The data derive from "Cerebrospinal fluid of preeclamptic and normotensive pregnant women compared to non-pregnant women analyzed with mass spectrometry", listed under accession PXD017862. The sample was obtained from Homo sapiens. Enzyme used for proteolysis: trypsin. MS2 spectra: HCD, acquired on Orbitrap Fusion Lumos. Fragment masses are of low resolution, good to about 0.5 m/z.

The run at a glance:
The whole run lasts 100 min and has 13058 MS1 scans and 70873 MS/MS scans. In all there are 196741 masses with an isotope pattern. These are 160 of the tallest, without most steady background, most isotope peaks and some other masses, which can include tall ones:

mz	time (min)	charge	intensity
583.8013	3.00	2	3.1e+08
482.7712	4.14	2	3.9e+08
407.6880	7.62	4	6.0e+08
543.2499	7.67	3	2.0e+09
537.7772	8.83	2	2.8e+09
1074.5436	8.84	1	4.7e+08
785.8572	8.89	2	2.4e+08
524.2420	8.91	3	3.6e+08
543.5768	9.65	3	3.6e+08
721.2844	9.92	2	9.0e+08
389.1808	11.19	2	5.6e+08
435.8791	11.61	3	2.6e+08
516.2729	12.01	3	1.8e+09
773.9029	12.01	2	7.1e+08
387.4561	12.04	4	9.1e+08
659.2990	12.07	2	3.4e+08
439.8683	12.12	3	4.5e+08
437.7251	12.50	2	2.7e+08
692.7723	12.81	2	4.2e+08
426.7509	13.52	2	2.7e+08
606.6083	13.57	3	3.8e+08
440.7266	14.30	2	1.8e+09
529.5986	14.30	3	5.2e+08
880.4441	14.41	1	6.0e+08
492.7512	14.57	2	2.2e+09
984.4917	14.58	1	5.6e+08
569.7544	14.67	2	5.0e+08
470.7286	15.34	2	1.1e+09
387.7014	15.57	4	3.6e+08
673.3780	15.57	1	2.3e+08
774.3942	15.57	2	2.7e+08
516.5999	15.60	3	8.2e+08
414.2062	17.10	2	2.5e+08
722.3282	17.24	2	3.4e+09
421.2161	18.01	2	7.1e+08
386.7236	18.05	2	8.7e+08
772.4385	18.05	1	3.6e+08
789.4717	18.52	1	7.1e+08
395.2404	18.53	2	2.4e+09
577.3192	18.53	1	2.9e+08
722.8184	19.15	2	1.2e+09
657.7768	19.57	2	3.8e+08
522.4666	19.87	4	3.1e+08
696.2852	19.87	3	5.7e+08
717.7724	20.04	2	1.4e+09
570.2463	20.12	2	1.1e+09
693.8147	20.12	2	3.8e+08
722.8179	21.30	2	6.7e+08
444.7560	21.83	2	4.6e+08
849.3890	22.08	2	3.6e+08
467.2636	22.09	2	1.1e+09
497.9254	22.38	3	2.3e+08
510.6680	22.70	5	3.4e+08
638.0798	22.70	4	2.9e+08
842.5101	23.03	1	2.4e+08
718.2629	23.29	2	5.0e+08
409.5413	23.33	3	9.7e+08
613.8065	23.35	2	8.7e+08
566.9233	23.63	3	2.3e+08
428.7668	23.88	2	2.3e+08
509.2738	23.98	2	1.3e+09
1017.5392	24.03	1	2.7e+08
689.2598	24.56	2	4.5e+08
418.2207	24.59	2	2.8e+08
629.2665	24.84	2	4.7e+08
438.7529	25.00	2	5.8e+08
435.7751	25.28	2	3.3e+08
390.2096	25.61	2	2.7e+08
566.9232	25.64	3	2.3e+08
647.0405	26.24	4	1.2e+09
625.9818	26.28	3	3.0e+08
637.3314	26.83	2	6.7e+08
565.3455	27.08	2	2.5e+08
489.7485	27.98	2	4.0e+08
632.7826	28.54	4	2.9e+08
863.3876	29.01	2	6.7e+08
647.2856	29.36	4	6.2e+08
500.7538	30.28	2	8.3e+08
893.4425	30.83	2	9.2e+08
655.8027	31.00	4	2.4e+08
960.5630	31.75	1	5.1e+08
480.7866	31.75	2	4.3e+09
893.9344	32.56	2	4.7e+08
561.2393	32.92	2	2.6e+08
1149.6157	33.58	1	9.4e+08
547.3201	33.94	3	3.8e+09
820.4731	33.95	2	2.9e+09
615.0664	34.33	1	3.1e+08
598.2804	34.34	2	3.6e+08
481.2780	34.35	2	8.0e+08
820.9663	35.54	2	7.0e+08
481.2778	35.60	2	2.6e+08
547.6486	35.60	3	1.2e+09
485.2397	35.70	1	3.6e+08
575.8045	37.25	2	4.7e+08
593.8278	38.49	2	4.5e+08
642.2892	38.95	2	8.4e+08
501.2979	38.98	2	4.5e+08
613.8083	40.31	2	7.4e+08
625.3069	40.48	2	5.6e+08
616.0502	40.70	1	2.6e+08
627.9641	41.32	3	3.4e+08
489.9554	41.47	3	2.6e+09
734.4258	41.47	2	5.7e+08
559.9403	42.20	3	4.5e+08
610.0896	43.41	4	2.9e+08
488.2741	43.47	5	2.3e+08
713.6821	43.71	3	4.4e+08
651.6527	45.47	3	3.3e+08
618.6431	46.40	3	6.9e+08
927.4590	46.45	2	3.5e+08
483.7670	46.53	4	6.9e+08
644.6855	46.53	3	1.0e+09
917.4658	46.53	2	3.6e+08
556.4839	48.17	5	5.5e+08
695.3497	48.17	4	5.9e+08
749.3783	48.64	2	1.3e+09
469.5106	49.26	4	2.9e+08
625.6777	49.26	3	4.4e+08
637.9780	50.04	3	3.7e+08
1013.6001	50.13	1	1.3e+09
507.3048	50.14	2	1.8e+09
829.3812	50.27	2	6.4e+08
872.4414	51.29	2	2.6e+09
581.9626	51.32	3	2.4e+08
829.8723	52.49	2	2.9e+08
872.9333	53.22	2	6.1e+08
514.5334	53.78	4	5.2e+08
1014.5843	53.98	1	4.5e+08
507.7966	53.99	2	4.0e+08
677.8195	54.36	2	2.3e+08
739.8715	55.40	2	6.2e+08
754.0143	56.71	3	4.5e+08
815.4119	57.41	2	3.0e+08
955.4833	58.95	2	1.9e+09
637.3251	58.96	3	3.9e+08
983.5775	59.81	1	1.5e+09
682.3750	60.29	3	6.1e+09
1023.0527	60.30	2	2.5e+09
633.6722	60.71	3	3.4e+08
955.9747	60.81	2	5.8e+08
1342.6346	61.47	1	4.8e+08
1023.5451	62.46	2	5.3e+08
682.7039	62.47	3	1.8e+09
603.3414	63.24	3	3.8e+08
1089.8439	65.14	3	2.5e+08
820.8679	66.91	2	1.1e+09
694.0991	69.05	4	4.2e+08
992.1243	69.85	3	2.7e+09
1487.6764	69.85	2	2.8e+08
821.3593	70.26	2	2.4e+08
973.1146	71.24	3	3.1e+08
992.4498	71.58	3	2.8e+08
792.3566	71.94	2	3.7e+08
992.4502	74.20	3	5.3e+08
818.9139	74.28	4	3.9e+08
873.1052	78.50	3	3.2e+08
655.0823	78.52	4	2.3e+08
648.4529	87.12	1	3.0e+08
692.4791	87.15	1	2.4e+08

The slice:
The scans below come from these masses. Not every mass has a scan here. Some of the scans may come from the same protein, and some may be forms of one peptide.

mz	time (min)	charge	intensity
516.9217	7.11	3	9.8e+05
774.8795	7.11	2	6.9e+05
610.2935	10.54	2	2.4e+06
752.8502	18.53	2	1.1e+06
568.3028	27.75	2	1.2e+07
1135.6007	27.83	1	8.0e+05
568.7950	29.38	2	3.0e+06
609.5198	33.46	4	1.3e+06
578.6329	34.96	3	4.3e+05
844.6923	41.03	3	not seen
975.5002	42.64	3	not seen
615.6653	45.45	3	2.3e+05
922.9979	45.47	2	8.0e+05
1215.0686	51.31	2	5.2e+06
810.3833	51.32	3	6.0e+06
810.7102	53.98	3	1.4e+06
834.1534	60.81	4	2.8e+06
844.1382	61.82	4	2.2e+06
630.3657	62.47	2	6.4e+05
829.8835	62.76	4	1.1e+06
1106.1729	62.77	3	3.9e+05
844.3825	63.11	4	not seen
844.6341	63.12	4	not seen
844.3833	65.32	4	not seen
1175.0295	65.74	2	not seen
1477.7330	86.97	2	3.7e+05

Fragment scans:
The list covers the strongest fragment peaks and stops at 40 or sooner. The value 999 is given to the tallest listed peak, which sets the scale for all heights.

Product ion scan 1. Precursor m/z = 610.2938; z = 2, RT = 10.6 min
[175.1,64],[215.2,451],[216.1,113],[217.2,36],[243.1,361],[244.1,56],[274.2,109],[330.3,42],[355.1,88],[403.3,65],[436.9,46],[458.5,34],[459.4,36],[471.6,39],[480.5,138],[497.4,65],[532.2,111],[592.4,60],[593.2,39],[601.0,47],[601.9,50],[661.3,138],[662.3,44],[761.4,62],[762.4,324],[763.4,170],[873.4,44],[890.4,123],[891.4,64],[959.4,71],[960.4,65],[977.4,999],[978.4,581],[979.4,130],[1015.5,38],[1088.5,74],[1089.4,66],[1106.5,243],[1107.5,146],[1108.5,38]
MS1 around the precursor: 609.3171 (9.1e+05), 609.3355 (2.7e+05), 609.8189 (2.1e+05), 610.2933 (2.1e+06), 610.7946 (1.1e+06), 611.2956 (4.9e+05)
Candidate peptides: {"IESQTQ(+0.98)EEVR": 0.98}
Protein: Secretogranin-2 (SCG2, P13521)
Fragment ions:
175.1 → y1
215.2 → a2
243.1 → b2
274.2 → y2
330.3 → b3
403.3 → y3
532.2 → y4
661.3 → y5
662.3 → y5 isotope
762.4 → y6
763.4 → y6 isotope
873.4 → y7-NH3
890.4 → y7
891.4 → y7 isotope
959.4 → y8-H2O
977.4 → y8
978.4 → y8 isotope
1088.5 → y9-H2O
1106.5 → y9
1107.5 → y9 isotope

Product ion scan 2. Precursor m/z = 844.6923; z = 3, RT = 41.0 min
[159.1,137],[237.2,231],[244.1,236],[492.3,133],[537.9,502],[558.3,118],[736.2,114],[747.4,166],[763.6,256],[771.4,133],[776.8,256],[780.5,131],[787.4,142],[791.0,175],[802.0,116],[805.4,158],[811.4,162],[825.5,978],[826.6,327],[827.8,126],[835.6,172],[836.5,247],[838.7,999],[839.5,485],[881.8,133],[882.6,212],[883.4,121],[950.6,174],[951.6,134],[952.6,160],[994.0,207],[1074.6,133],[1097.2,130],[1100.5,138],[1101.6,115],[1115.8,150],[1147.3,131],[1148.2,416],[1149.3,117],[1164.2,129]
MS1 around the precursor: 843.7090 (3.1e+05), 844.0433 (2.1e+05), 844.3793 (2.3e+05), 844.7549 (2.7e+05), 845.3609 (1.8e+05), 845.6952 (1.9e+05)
Candidate peptides: {"EN(+0.98)GDESHLPERDSLSEEDWMR": 0.70}
Protein: Secretogranin-2 (SCG2, P13521), if the peptide is right
Fragment ions:
159.1 → W immonium
492.3 → y3
736.2 → y5
763.6 → y19+++
776.8 → y12++
791.0 → b14++
802.0 → y20+++
825.5 → y13++
838.7 → precursor-H2O+++
881.8 → y14++
950.6 → y15++
952.6 → y7
994.0 → y16++

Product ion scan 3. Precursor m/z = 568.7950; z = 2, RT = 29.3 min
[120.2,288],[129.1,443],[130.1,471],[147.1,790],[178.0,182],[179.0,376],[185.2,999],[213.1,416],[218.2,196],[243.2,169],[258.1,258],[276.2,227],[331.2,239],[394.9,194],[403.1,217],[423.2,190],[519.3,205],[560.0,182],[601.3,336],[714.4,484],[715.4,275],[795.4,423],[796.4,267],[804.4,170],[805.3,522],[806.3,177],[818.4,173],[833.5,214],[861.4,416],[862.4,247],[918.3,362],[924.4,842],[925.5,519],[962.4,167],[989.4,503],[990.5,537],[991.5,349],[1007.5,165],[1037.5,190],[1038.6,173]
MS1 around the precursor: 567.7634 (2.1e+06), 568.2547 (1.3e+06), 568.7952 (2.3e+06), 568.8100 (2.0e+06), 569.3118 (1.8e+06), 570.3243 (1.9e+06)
Candidate peptides: {"VLEYLNQ(+0.98)EK": 0.80, "VLEYLN(+0.98)QEK": 0.15}
Protein: Secretogranin-2 (SCG2, P13521)
Fragment ions, taking the likeliest candidate:
129.1 → y1-H2O
130.1 → y1-NH3
147.1 → y1
185.2 → a2
213.1 → b2
258.1 → y2-H2O
276.2 → y2
519.3 → y4
560.0 → precursor-H2O++
714.4 → b6-H2O
795.4 → y6
796.4 → y6 isotope
833.5 → a7
861.4 → b7
862.4 → b7 isotope
924.4 → y7
925.5 → y7 isotope
962.4 → a8
990.5 → b8
991.5 → b8 isotope
1037.5 → y8

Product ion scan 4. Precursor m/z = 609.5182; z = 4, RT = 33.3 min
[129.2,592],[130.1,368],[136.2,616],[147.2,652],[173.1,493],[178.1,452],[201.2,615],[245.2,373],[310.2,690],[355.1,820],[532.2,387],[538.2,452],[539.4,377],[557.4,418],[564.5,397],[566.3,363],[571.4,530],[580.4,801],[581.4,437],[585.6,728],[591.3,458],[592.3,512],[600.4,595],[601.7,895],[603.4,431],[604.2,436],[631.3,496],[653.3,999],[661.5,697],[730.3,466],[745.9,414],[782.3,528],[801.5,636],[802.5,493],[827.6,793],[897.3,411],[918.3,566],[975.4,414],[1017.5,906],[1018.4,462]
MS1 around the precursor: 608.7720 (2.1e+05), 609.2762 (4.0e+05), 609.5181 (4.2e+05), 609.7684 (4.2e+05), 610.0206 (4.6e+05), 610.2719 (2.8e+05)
Candidate peptides: {"ERMDEEQKLYTDDEDDIYK": 0.99}
Protein: Secretogranin-2 (SCG2, P13521)
Fragment ions:
136.2 → Y immonium
147.2 → y1
310.2 → y2
532.2 → b4
538.2 → y4
557.4 → y9++
580.4 → b9++
653.3 → y5
782.3 → y6
827.6 → b13++
897.3 → y7
918.3 → b7

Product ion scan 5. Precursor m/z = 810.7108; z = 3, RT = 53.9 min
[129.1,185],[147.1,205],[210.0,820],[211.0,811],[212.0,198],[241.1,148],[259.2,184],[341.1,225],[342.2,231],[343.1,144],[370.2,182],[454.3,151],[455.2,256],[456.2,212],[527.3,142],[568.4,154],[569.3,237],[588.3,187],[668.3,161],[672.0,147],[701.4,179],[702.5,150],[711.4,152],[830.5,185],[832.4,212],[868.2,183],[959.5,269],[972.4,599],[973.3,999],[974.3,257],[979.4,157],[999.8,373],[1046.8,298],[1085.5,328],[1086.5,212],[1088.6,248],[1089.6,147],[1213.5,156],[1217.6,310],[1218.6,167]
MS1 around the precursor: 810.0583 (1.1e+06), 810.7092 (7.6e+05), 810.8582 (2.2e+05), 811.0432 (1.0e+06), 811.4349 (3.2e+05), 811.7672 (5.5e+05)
Candidate peptides: {"VPGQGSSEDDLQEEEQ(+0.98)IEQAIK": 0.85}
Protein: Secretogranin-2 (SCG2, P13521)
Fragment ions:
129.1 → y1-H2O
147.1 → y1
588.3 → y5
672.0 → b13++
701.4 → y6
830.5 → y7
959.5 → y8
972.4 → b10
1085.5 → b11
1086.5 → b11 isotope
1088.6 → y9
1089.6 → y9 isotope
1213.5 → b12
1217.6 → y10
1218.6 → y10 isotope

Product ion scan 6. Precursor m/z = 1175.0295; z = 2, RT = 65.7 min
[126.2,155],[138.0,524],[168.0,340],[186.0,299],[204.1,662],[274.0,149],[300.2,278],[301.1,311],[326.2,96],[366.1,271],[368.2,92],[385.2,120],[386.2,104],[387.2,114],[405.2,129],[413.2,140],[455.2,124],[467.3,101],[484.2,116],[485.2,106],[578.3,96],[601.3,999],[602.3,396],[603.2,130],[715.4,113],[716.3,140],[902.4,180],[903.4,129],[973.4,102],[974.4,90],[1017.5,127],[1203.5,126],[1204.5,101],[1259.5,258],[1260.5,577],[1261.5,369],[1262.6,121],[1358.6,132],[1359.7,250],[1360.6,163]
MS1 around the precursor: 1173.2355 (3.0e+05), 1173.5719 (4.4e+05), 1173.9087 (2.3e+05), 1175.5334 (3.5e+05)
Candidate peptides: {"ANNIAYEDVVGGEDWN(+0.98)PVEEK": 0.95}
Protein: Secretogranin-2 (SCG2, P13521)
Fragment ions:
168.0 → b2-H2O
186.0 → b2
300.2 → b3
385.2 → a4
387.2 → y3-H2O
405.2 → y3
413.2 → b4
467.3 → b5-NH3
484.2 → b5
601.3 → y5
602.3 → y5 isotope
716.3 → y6
902.4 → y7
903.4 → y7 isotope
973.4 → b9-NH3
1017.5 → y8
1203.5 → y10 or b12
1260.5 → y11
1261.5 → y11 isotope
1359.7 → y12
1360.6 → y12 isotope

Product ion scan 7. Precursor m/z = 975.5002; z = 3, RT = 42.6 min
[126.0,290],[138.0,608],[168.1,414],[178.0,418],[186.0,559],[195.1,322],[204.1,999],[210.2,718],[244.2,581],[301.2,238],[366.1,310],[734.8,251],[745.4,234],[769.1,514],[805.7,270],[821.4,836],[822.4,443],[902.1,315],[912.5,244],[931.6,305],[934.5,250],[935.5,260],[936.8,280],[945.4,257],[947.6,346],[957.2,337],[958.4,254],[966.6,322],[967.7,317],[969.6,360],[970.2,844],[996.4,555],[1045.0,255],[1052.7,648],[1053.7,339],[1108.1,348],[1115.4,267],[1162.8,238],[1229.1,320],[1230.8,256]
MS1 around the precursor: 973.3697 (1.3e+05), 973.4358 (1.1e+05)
Candidate peptides: {"HGSGESSAPLRVETQPEVQ(+0.98)LPGPAPNLR": 0.75, "HGSGESSAPLRVETQ(+0.98)PEVQLPGPAPNLR": 0.10}
Protein: Neogenin (NEO1, Q92859)
Fragment ions, taking the likeliest candidate:
195.1 → b2
734.8 → b21+++
769.1 → b15++
821.4 → y8
822.4 → y8 isotope
931.6 → b18++
934.5 → y9
969.6 → precursor-H2O+++
996.4 → b19++
1052.7 → b20++
1162.8 → y11
1229.1 → y23++

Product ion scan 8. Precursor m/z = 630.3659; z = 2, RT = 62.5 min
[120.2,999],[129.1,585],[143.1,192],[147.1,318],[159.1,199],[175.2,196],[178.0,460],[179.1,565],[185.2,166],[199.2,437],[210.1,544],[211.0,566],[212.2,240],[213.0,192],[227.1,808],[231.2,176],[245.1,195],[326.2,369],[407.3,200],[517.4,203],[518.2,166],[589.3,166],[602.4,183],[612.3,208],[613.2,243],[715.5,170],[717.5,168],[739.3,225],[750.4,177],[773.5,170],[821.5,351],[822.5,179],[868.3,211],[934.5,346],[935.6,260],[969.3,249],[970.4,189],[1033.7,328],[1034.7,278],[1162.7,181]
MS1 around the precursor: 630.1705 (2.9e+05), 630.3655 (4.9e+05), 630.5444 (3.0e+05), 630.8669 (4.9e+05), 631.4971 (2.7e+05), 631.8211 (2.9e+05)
Candidate peptides: {"PEVISDLVFLK": 0.99}
Protein: Neogenin (NEO1, Q92859)
Fragment ions:
120.2 → F immonium
129.1 → y1-H2O
147.1 → y1
199.2 → a2
227.1 → b2
326.2 → b3
407.3 → y3
517.4 → y9++
602.4 → y5-NH3
717.5 → y6-NH3
821.5 → y7
822.5 → y7 isotope
934.5 → y8
935.6 → y8 isotope
1033.7 → y9
1162.7 → y10

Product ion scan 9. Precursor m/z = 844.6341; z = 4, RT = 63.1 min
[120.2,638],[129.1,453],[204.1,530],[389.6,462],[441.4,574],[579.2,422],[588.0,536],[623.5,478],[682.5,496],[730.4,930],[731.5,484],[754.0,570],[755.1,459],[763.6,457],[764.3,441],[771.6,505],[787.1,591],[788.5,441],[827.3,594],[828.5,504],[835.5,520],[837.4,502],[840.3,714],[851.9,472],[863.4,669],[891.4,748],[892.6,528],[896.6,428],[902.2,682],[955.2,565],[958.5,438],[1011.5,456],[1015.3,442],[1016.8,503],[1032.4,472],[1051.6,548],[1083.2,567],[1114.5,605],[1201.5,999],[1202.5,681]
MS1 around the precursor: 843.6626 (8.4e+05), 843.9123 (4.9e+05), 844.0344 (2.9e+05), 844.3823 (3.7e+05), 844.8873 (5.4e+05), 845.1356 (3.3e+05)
Candidate peptides: {"DHNC(+57.02)HNLPEGVADLTQIDVN(+0.98)VQDHFWDGK selected as M+1": 0.65, "DHNC(+57.02)HNLPEGVADLTQIDVN(+0.98)VQ(+0.98)DHFWDGK": 0.05}
Protein: Scrapie-responsive protein 1 (SCRG1, O75711), if the peptide is right
Fragment ions, taking the likeliest candidate:
120.2 → F immonium
129.1 → y1-H2O
204.1 → y2
389.6 → b6++
588.0 → b10++
730.4 → b13++
787.1 → b14++
837.4 → b15++
840.3 → precursor-H2O++++
891.4 → b7
892.6 → b7 isotope
902.2 → y15++
1032.4 → y8
1051.6 → y18++

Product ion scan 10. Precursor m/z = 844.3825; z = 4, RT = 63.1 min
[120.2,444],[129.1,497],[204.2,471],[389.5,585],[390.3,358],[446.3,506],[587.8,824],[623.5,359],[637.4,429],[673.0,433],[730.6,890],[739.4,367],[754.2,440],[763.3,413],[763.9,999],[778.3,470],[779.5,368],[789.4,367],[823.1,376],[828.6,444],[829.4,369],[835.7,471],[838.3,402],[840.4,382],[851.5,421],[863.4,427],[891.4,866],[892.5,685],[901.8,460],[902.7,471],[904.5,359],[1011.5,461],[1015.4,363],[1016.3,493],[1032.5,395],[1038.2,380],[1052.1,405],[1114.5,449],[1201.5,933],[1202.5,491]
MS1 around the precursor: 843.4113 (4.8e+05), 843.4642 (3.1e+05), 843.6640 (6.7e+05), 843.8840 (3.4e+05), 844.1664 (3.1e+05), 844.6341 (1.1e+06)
Candidate peptides: {"DHNC(+57.02)HNLPEGVADLTQ(+0.98)IDVNVQDHFWDGK": 0.70, "DHNC(+57.02)HNLPEGVADLTQIDVN(+0.98)VQDHFWDGK": 0.10, "DHNC(+57.02)HNLPEGVADLTQIDVNVQ(+0.98)DHFWDGK": 0.05}
Protein: Scrapie-responsive protein 1 (SCRG1, O75711)
Fragment ions, taking the likeliest candidate:
120.2 → F immonium
129.1 → y1-H2O
204.2 → y2
446.3 → b7++
587.8 → b10++
623.5 → y10++
637.4 → b11++
673.0 → b12++ or y11++
730.6 → b13++ or y12++
778.3 → b6
789.4 → y6
851.5 → y14++
891.4 → b7
901.8 → b16++ or y15++
904.5 → y7
1016.3 → y17++ or b18++
1032.5 → y8

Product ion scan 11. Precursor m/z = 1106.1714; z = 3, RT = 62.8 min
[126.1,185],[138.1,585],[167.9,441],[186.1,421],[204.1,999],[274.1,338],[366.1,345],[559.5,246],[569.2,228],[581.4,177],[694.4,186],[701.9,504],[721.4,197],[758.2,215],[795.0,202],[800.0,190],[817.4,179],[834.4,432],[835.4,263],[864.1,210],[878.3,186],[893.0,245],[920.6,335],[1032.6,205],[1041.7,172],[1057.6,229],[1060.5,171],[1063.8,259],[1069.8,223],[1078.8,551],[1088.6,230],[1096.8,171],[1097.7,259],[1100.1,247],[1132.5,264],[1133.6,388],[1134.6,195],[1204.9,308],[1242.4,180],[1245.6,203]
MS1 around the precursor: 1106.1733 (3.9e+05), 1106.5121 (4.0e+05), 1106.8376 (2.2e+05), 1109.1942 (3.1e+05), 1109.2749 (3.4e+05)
Candidate peptides: {"DHNCHNLPEGVADLTQIDVNVQDHFWDGK": 0.90}
Protein: Scrapie-responsive protein 1 (SCRG1, O75711)
Fragment ions:
186.1 → y2-H2O
204.1 → y2
559.5 → b10++
701.9 → b13++
721.4 → b6
758.2 → b14++
800.0 → b15-H2O++
817.4 → b7-NH3
834.4 → b7
835.4 → b7 isotope
864.1 → b16-H2O++
920.6 → b17-H2O++
1032.6 → y8
1057.6 → b28+++
1060.5 → b9
1242.4 → y22++
1245.6 → y10

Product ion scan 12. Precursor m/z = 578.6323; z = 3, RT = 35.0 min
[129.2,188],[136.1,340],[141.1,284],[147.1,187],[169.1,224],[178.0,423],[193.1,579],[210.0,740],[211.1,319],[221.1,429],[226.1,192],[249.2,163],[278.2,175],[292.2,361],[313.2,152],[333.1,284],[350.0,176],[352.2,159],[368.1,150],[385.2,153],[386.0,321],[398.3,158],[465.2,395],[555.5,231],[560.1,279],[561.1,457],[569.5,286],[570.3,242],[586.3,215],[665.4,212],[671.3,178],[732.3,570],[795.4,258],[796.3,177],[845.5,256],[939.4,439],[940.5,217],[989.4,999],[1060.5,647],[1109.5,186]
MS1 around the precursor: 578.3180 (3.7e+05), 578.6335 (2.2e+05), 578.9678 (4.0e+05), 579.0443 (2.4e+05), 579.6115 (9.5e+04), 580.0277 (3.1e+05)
Candidate peptides: {"GYAIGYGIGSPHAQ(+0.98)TIK": 0.90}
Protein: Neogenin (NEO1, Q92859)
Fragment ions:
136.1 → Y immonium
147.1 → y1
193.1 → a2
221.1 → b2
292.2 → b3
398.3 → b8++ or y7++
555.5 → y11++
561.1 → y5
665.4 → y13++
795.4 → y7 or b8
939.4 → y9 or b10
1109.5 → y11

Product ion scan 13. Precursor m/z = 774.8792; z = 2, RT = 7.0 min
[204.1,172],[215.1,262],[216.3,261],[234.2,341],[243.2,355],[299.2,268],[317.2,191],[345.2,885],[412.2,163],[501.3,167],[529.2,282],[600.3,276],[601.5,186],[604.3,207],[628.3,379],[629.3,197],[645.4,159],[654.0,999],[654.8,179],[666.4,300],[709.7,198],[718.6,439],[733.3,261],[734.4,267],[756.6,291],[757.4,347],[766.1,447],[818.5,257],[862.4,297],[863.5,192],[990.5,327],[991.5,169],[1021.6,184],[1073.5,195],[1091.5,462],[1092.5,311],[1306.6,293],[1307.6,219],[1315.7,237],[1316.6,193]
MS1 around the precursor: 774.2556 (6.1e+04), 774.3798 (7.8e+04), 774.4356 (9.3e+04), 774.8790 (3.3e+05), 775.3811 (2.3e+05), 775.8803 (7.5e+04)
Relative to scan 1, this peptide measures about 329.17 Da heavier. The peaks in common include scan 1's b2. Moved by the same mass: scan 1's y5 to 990.5 (y8 here), y6 to 1091.5 (y9 here), y8 to 1306.6 (y11 here).
Candidate peptides: {"IESQTQEEVRDSK": 0.99}
Protein: Secretogranin-2 (SCG2, P13521)
Fragment ions:
215.1 → a2
234.2 → y2
243.2 → b2
604.3 → y5
654.0 → y11++
718.6 → y12++
733.3 → y6
766.1 → precursor-H2O++
862.4 → y7
863.5 → y7 isotope
990.5 → y8
991.5 → y8 isotope
1073.5 → y9-H2O
1091.5 → y9
1092.5 → y9 isotope
1306.6 → y11
1307.6 → y11 isotope
1315.7 → b11
1316.6 → b11 isotope

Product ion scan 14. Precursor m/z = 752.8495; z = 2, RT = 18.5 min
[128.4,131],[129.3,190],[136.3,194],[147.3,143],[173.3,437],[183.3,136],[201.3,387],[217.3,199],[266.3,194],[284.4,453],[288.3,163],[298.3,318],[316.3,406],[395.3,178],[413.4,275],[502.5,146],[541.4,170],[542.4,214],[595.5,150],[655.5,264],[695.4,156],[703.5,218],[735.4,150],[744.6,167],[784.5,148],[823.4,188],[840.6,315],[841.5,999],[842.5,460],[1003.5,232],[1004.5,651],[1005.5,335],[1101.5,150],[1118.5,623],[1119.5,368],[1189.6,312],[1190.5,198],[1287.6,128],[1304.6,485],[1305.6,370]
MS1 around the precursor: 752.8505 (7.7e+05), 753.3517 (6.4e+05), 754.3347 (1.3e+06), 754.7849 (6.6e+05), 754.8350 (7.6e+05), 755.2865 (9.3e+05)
Candidate peptides: {"VTDANYGELQ(+0.98)EHK": 0.98}
Protein: V-set and transmembrane domain-containing protein 2A (VSTM2A, Q8TAG5)
Fragment ions:
129.3 → y1-H2O
136.3 → Y immonium
147.3 → y1
173.3 → a2
183.3 → b2-H2O
201.3 → b2
266.3 → y2-H2O
284.4 → y2
288.3 → a3
298.3 → b3-H2O
316.3 → b3
395.3 → y3-H2O
413.4 → y3
542.4 → y4
595.5 → y10++
655.5 → y5
703.5 → y12++ or b7-H2O
784.5 → y6
823.4 → y7-H2O
841.5 → y7
842.5 → y7 isotope
1004.5 → y8
1005.5 → y8 isotope
1101.5 → y9-NH3
1118.5 → y9
1119.5 → y9 isotope
1189.6 → y10
1190.5 → y10 isotope
1287.6 → y11-NH3
1304.6 → y11
1305.6 → y11 isotope

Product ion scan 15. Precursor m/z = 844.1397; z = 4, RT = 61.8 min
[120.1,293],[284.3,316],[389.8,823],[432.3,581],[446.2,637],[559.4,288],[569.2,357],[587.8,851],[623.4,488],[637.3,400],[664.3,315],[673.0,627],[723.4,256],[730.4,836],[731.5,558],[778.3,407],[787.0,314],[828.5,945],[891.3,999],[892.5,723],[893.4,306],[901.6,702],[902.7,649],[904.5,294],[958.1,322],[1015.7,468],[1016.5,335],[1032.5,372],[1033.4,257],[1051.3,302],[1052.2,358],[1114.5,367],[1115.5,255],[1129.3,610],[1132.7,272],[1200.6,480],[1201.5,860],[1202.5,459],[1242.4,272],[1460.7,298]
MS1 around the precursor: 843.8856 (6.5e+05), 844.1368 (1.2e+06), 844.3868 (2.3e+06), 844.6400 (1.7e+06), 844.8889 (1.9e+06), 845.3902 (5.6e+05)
Against scan 11, the neutral mass is about 57.04 Da heavier. Recurring here: scan 11's y8 and y22++. Moved by the same mass, divided by the ion's charge: that scan's b6 to 778.3, b7 to 891.3, b10++ to 587.8, b14++ to 787.0.
Candidate peptides: {"DHNC(+57.02)HNLPEGVADLTQIDVNVQDHFWDGK": 0.99}
Protein: Scrapie-responsive protein 1 (SCRG1, O75711)
Fragment ions:
120.1 → F immonium
389.8 → b6++
446.2 → b7++
559.4 → b9++
587.8 → b10++
623.4 → y10++
637.3 → b11++
664.3 → b5
673.0 → b12++ or y11++
730.4 → b13++ or y12++
778.3 → b6
787.0 → b14++
828.5 → y22+++ or b15-H2O++
891.3 → b7
892.5 → b7 isotope
901.6 → y15++ or b16++
904.5 → y7
958.1 → y16++ or b17++
1015.7 → y17++ or b18++
1032.5 → y8
1033.4 → y8 isotope
1051.3 → y18++
1129.3 → y20++
1242.4 → y22++

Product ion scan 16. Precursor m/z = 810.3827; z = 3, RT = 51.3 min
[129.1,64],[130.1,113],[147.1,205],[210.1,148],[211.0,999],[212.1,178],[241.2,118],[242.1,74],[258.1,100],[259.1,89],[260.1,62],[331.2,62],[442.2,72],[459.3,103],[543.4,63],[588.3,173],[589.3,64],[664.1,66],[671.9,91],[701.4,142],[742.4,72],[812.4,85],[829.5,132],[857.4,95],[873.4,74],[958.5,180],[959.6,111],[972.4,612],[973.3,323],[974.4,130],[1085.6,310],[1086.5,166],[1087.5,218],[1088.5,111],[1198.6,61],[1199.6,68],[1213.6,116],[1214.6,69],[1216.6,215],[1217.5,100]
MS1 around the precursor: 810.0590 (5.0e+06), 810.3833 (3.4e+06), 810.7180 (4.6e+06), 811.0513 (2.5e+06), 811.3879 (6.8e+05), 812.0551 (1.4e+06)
Compared with scan 5, the neutral mass is about 0.98 Da lighter. Recurring here: that scan's b10, b12, b13++, y1, y5 and y6.
Candidate peptides: {"VPGQGSSEDDLQEEEQIEQAIK": 0.99}
Protein: Secretogranin-2 (SCG2, P13521)
Fragment ions:
129.1 → y1-H2O
130.1 → y1-NH3
147.1 → y1
331.2 → y3
442.2 → y4-NH3
459.3 → y4
543.4 → b11++
588.3 → y5
589.3 → y5 isotope
671.9 → b13++
701.4 → y6
742.4 → b8
812.4 → y7-NH3
829.5 → y7
857.4 → b9
958.5 → y8
959.6 → y8 isotope
972.4 → b10
973.3 → b10 isotope
1085.6 → b20++ or b11
1087.5 → y9
1198.6 → y10-H2O
1199.6 → y10-NH3
1213.6 → b12
1214.6 → b12 isotope
1216.6 → y10
1217.5 → y10 isotope

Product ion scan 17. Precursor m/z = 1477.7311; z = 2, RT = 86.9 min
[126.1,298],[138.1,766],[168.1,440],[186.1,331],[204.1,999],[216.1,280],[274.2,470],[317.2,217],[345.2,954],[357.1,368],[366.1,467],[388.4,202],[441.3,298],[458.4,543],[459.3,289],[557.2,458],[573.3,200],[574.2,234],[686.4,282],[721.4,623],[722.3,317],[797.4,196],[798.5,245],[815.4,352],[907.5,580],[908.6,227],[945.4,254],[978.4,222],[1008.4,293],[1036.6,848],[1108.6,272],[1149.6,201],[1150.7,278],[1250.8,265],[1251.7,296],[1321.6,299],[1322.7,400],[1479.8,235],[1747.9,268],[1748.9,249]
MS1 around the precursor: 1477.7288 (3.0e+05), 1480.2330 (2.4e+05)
Candidate peptides: {"TNEIVEEQYTPQ(+0.98)SLATLESVFQELGK": 0.80}
Protein: Secretogranin-2 (SCG2, P13521), if the peptide is right
Fragment ions:
186.1 → y2-H2O
204.1 → y2
216.1 → b2
317.2 → y3 or a3
345.2 → b3
441.3 → b4-NH3
458.4 → b4
557.2 → b5
574.2 → y5
686.4 → b6
721.4 → y6
722.3 → y6 isotope
797.4 → b7-H2O
798.5 → b7-NH3
815.4 → b7
907.5 → y8
908.6 → y8 isotope
1036.6 → y9
1149.6 → y10
1250.8 → y11
1321.6 → y12
1747.9 → y16
1748.9 → y16 isotope

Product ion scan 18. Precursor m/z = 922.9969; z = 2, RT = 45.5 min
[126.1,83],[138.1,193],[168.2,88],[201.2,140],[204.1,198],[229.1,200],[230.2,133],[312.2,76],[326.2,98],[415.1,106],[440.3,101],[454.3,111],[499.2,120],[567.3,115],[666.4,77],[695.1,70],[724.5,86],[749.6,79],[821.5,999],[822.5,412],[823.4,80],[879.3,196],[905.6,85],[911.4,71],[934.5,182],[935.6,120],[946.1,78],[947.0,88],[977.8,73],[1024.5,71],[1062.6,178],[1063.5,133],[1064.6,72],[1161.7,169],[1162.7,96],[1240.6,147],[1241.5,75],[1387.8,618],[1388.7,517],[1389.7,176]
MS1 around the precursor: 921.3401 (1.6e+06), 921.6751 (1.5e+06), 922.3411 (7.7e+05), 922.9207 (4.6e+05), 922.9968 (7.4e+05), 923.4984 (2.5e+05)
Candidate peptides: {"VETQPEVQLPGPAPNLR": 0.99}
Protein: Neogenin (NEO1, Q92859)
Fragment ions:
201.2 → a2
229.1 → b2
312.2 → b3-H2O
440.3 → b4-H2O
499.2 → y4
666.4 → b6-H2O
724.5 → y7
749.6 → y14-H2O++
821.5 → y8
822.5 → y8 isotope
911.4 → b8
934.5 → y9
935.6 → y9 isotope
1024.5 → b9
1062.6 → y10
1063.5 → y10 isotope
1161.7 → y11
1162.7 → y11 isotope
1387.8 → y13
1388.7 → y13 isotope

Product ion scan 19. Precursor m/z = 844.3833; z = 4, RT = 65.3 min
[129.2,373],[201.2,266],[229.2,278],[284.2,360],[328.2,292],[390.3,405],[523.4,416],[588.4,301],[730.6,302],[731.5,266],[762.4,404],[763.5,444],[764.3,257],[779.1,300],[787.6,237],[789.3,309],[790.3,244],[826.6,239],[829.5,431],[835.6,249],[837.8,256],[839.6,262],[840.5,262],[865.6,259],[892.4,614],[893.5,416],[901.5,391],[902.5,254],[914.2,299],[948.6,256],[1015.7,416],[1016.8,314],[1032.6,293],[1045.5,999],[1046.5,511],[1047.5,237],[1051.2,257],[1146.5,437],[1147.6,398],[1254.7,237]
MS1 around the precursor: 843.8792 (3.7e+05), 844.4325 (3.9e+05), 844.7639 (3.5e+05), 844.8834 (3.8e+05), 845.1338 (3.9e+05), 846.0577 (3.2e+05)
Candidate peptides: {"DHNC(+57.02)HN(+0.98)LPEGVADLTQIDVNVQDHFWDGK": 0.45, "DHN(+0.98)C(+57.02)HNLPEGVADLTQIDVNVQDHFWDGK": 0.40}
Protein: Scrapie-responsive protein 1 (SCRG1, O75711)
Fragment ions, taking the likeliest candidate:
129.2 → y1-H2O
390.3 → b6++
588.4 → b10++
730.6 → y12++ or b13++
787.6 → b14++
789.3 → y6
837.8 → b15++
892.4 → b7
893.5 → b7 isotope
901.5 → y15++
1015.7 → y17++
1032.6 → y8
1051.2 → y18++

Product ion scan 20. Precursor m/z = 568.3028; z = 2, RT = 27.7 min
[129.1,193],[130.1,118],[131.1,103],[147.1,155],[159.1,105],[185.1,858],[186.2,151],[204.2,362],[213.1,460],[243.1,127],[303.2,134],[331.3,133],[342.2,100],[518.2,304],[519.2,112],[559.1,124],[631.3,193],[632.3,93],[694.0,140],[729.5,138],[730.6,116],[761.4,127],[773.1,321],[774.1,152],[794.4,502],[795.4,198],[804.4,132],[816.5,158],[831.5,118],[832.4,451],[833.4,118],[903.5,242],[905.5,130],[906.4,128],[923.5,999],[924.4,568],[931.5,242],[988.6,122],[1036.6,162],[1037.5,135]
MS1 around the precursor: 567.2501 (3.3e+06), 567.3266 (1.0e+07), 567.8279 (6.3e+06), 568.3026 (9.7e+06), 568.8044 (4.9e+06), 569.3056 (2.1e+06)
Candidate peptides: {"VLEYLNQEK": 0.99}
Protein: Secretogranin-2 (SCG2, P13521)
Fragment ions:
129.1 → y1-H2O
147.1 → y1
185.1 → a2
213.1 → b2
342.2 → b3
518.2 → y4
519.2 → y4 isotope
631.3 → y5
632.3 → y5 isotope
794.4 → y6
795.4 → y6 isotope
923.5 → y7
924.4 → y7 isotope
1036.6 → y8
1037.5 → y8 isotope

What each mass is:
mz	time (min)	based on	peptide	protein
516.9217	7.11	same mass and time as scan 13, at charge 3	IESQTQEEVRDSK	SCG2
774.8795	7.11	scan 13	IESQTQEEVRDSK	SCG2
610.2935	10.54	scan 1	IESQTQ(+0.98)EEVR	SCG2
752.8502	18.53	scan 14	VTDANYGELQ(+0.98)EHK	VSTM2A
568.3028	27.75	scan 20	VLEYLNQEK	SCG2
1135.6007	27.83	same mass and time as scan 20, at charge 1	VLEYLNQEK	SCG2
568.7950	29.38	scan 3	VLEYLNQ(+0.98)EK (site uncertain)	SCG2
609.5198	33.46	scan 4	ERMDEEQKLYTDDEDDIYK	SCG2
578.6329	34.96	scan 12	GYAIGYGIGSPHAQ(+0.98)TIK	NEO1
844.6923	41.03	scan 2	EN(+0.98)GDESHLPERDSLSEEDWMR (uncertain)	SCG2, if the peptide is right
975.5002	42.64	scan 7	HGSGESSAPLRVETQPEVQ(+0.98)LPGPAPNLR (site uncertain)	NEO1
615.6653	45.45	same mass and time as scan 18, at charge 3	VETQPEVQLPGPAPNLR	NEO1
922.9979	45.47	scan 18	VETQPEVQLPGPAPNLR	NEO1
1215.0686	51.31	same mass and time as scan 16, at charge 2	VPGQGSSEDDLQEEEQIEQAIK	SCG2
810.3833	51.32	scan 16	VPGQGSSEDDLQEEEQIEQAIK	SCG2
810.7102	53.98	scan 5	VPGQGSSEDDLQEEEQ(+0.98)IEQAIK	SCG2
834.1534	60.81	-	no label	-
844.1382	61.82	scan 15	DHNC(+57.02)HNLPEGVADLTQIDVNVQDHFWDGK	SCRG1
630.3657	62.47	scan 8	PEVISDLVFLK	NEO1
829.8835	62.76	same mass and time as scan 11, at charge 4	DHNCHNLPEGVADLTQIDVNVQDHFWDGK	SCRG1
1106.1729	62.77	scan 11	DHNCHNLPEGVADLTQIDVNVQDHFWDGK	SCRG1
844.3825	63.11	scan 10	DHNC(+57.02)HNLPEGVADLTQ(+0.98)IDVNVQDHFWDGK (site uncertain)	SCRG1
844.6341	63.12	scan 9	DHNC(+57.02)HNLPEGVADLTQIDVN(+0.98)VQDHFWDGK selected as M+1 (uncertain)	SCRG1, if the peptide is right
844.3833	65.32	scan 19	DHNC(+57.02)HN(+0.98)LPEGVADLTQIDVNVQDHFWDGK (site uncertain)	SCRG1
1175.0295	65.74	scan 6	ANNIAYEDVVGGEDWN(+0.98)PVEEK	SCG2
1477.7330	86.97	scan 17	TNEIVEEQYTPQ(+0.98)SLATLESVFQELGK (uncertain)	SCG2, if the peptide is right

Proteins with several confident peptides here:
- Scans 1, 3, 4, 5, 6, 13, 16 and 20: 6 peptides of Secretogranin-2 (SCG2, P13521). These scans cover residues 217-269, 527-548 and 593-601 of its 617 residues. Scans 2 and 17 may belong here too.
- Scans 7, 8, 12 and 18: 4 peptides of Neogenin (NEO1, Q92859). These scans cover residues 243-253, 519-546 and 770-786 of its 1461 residues.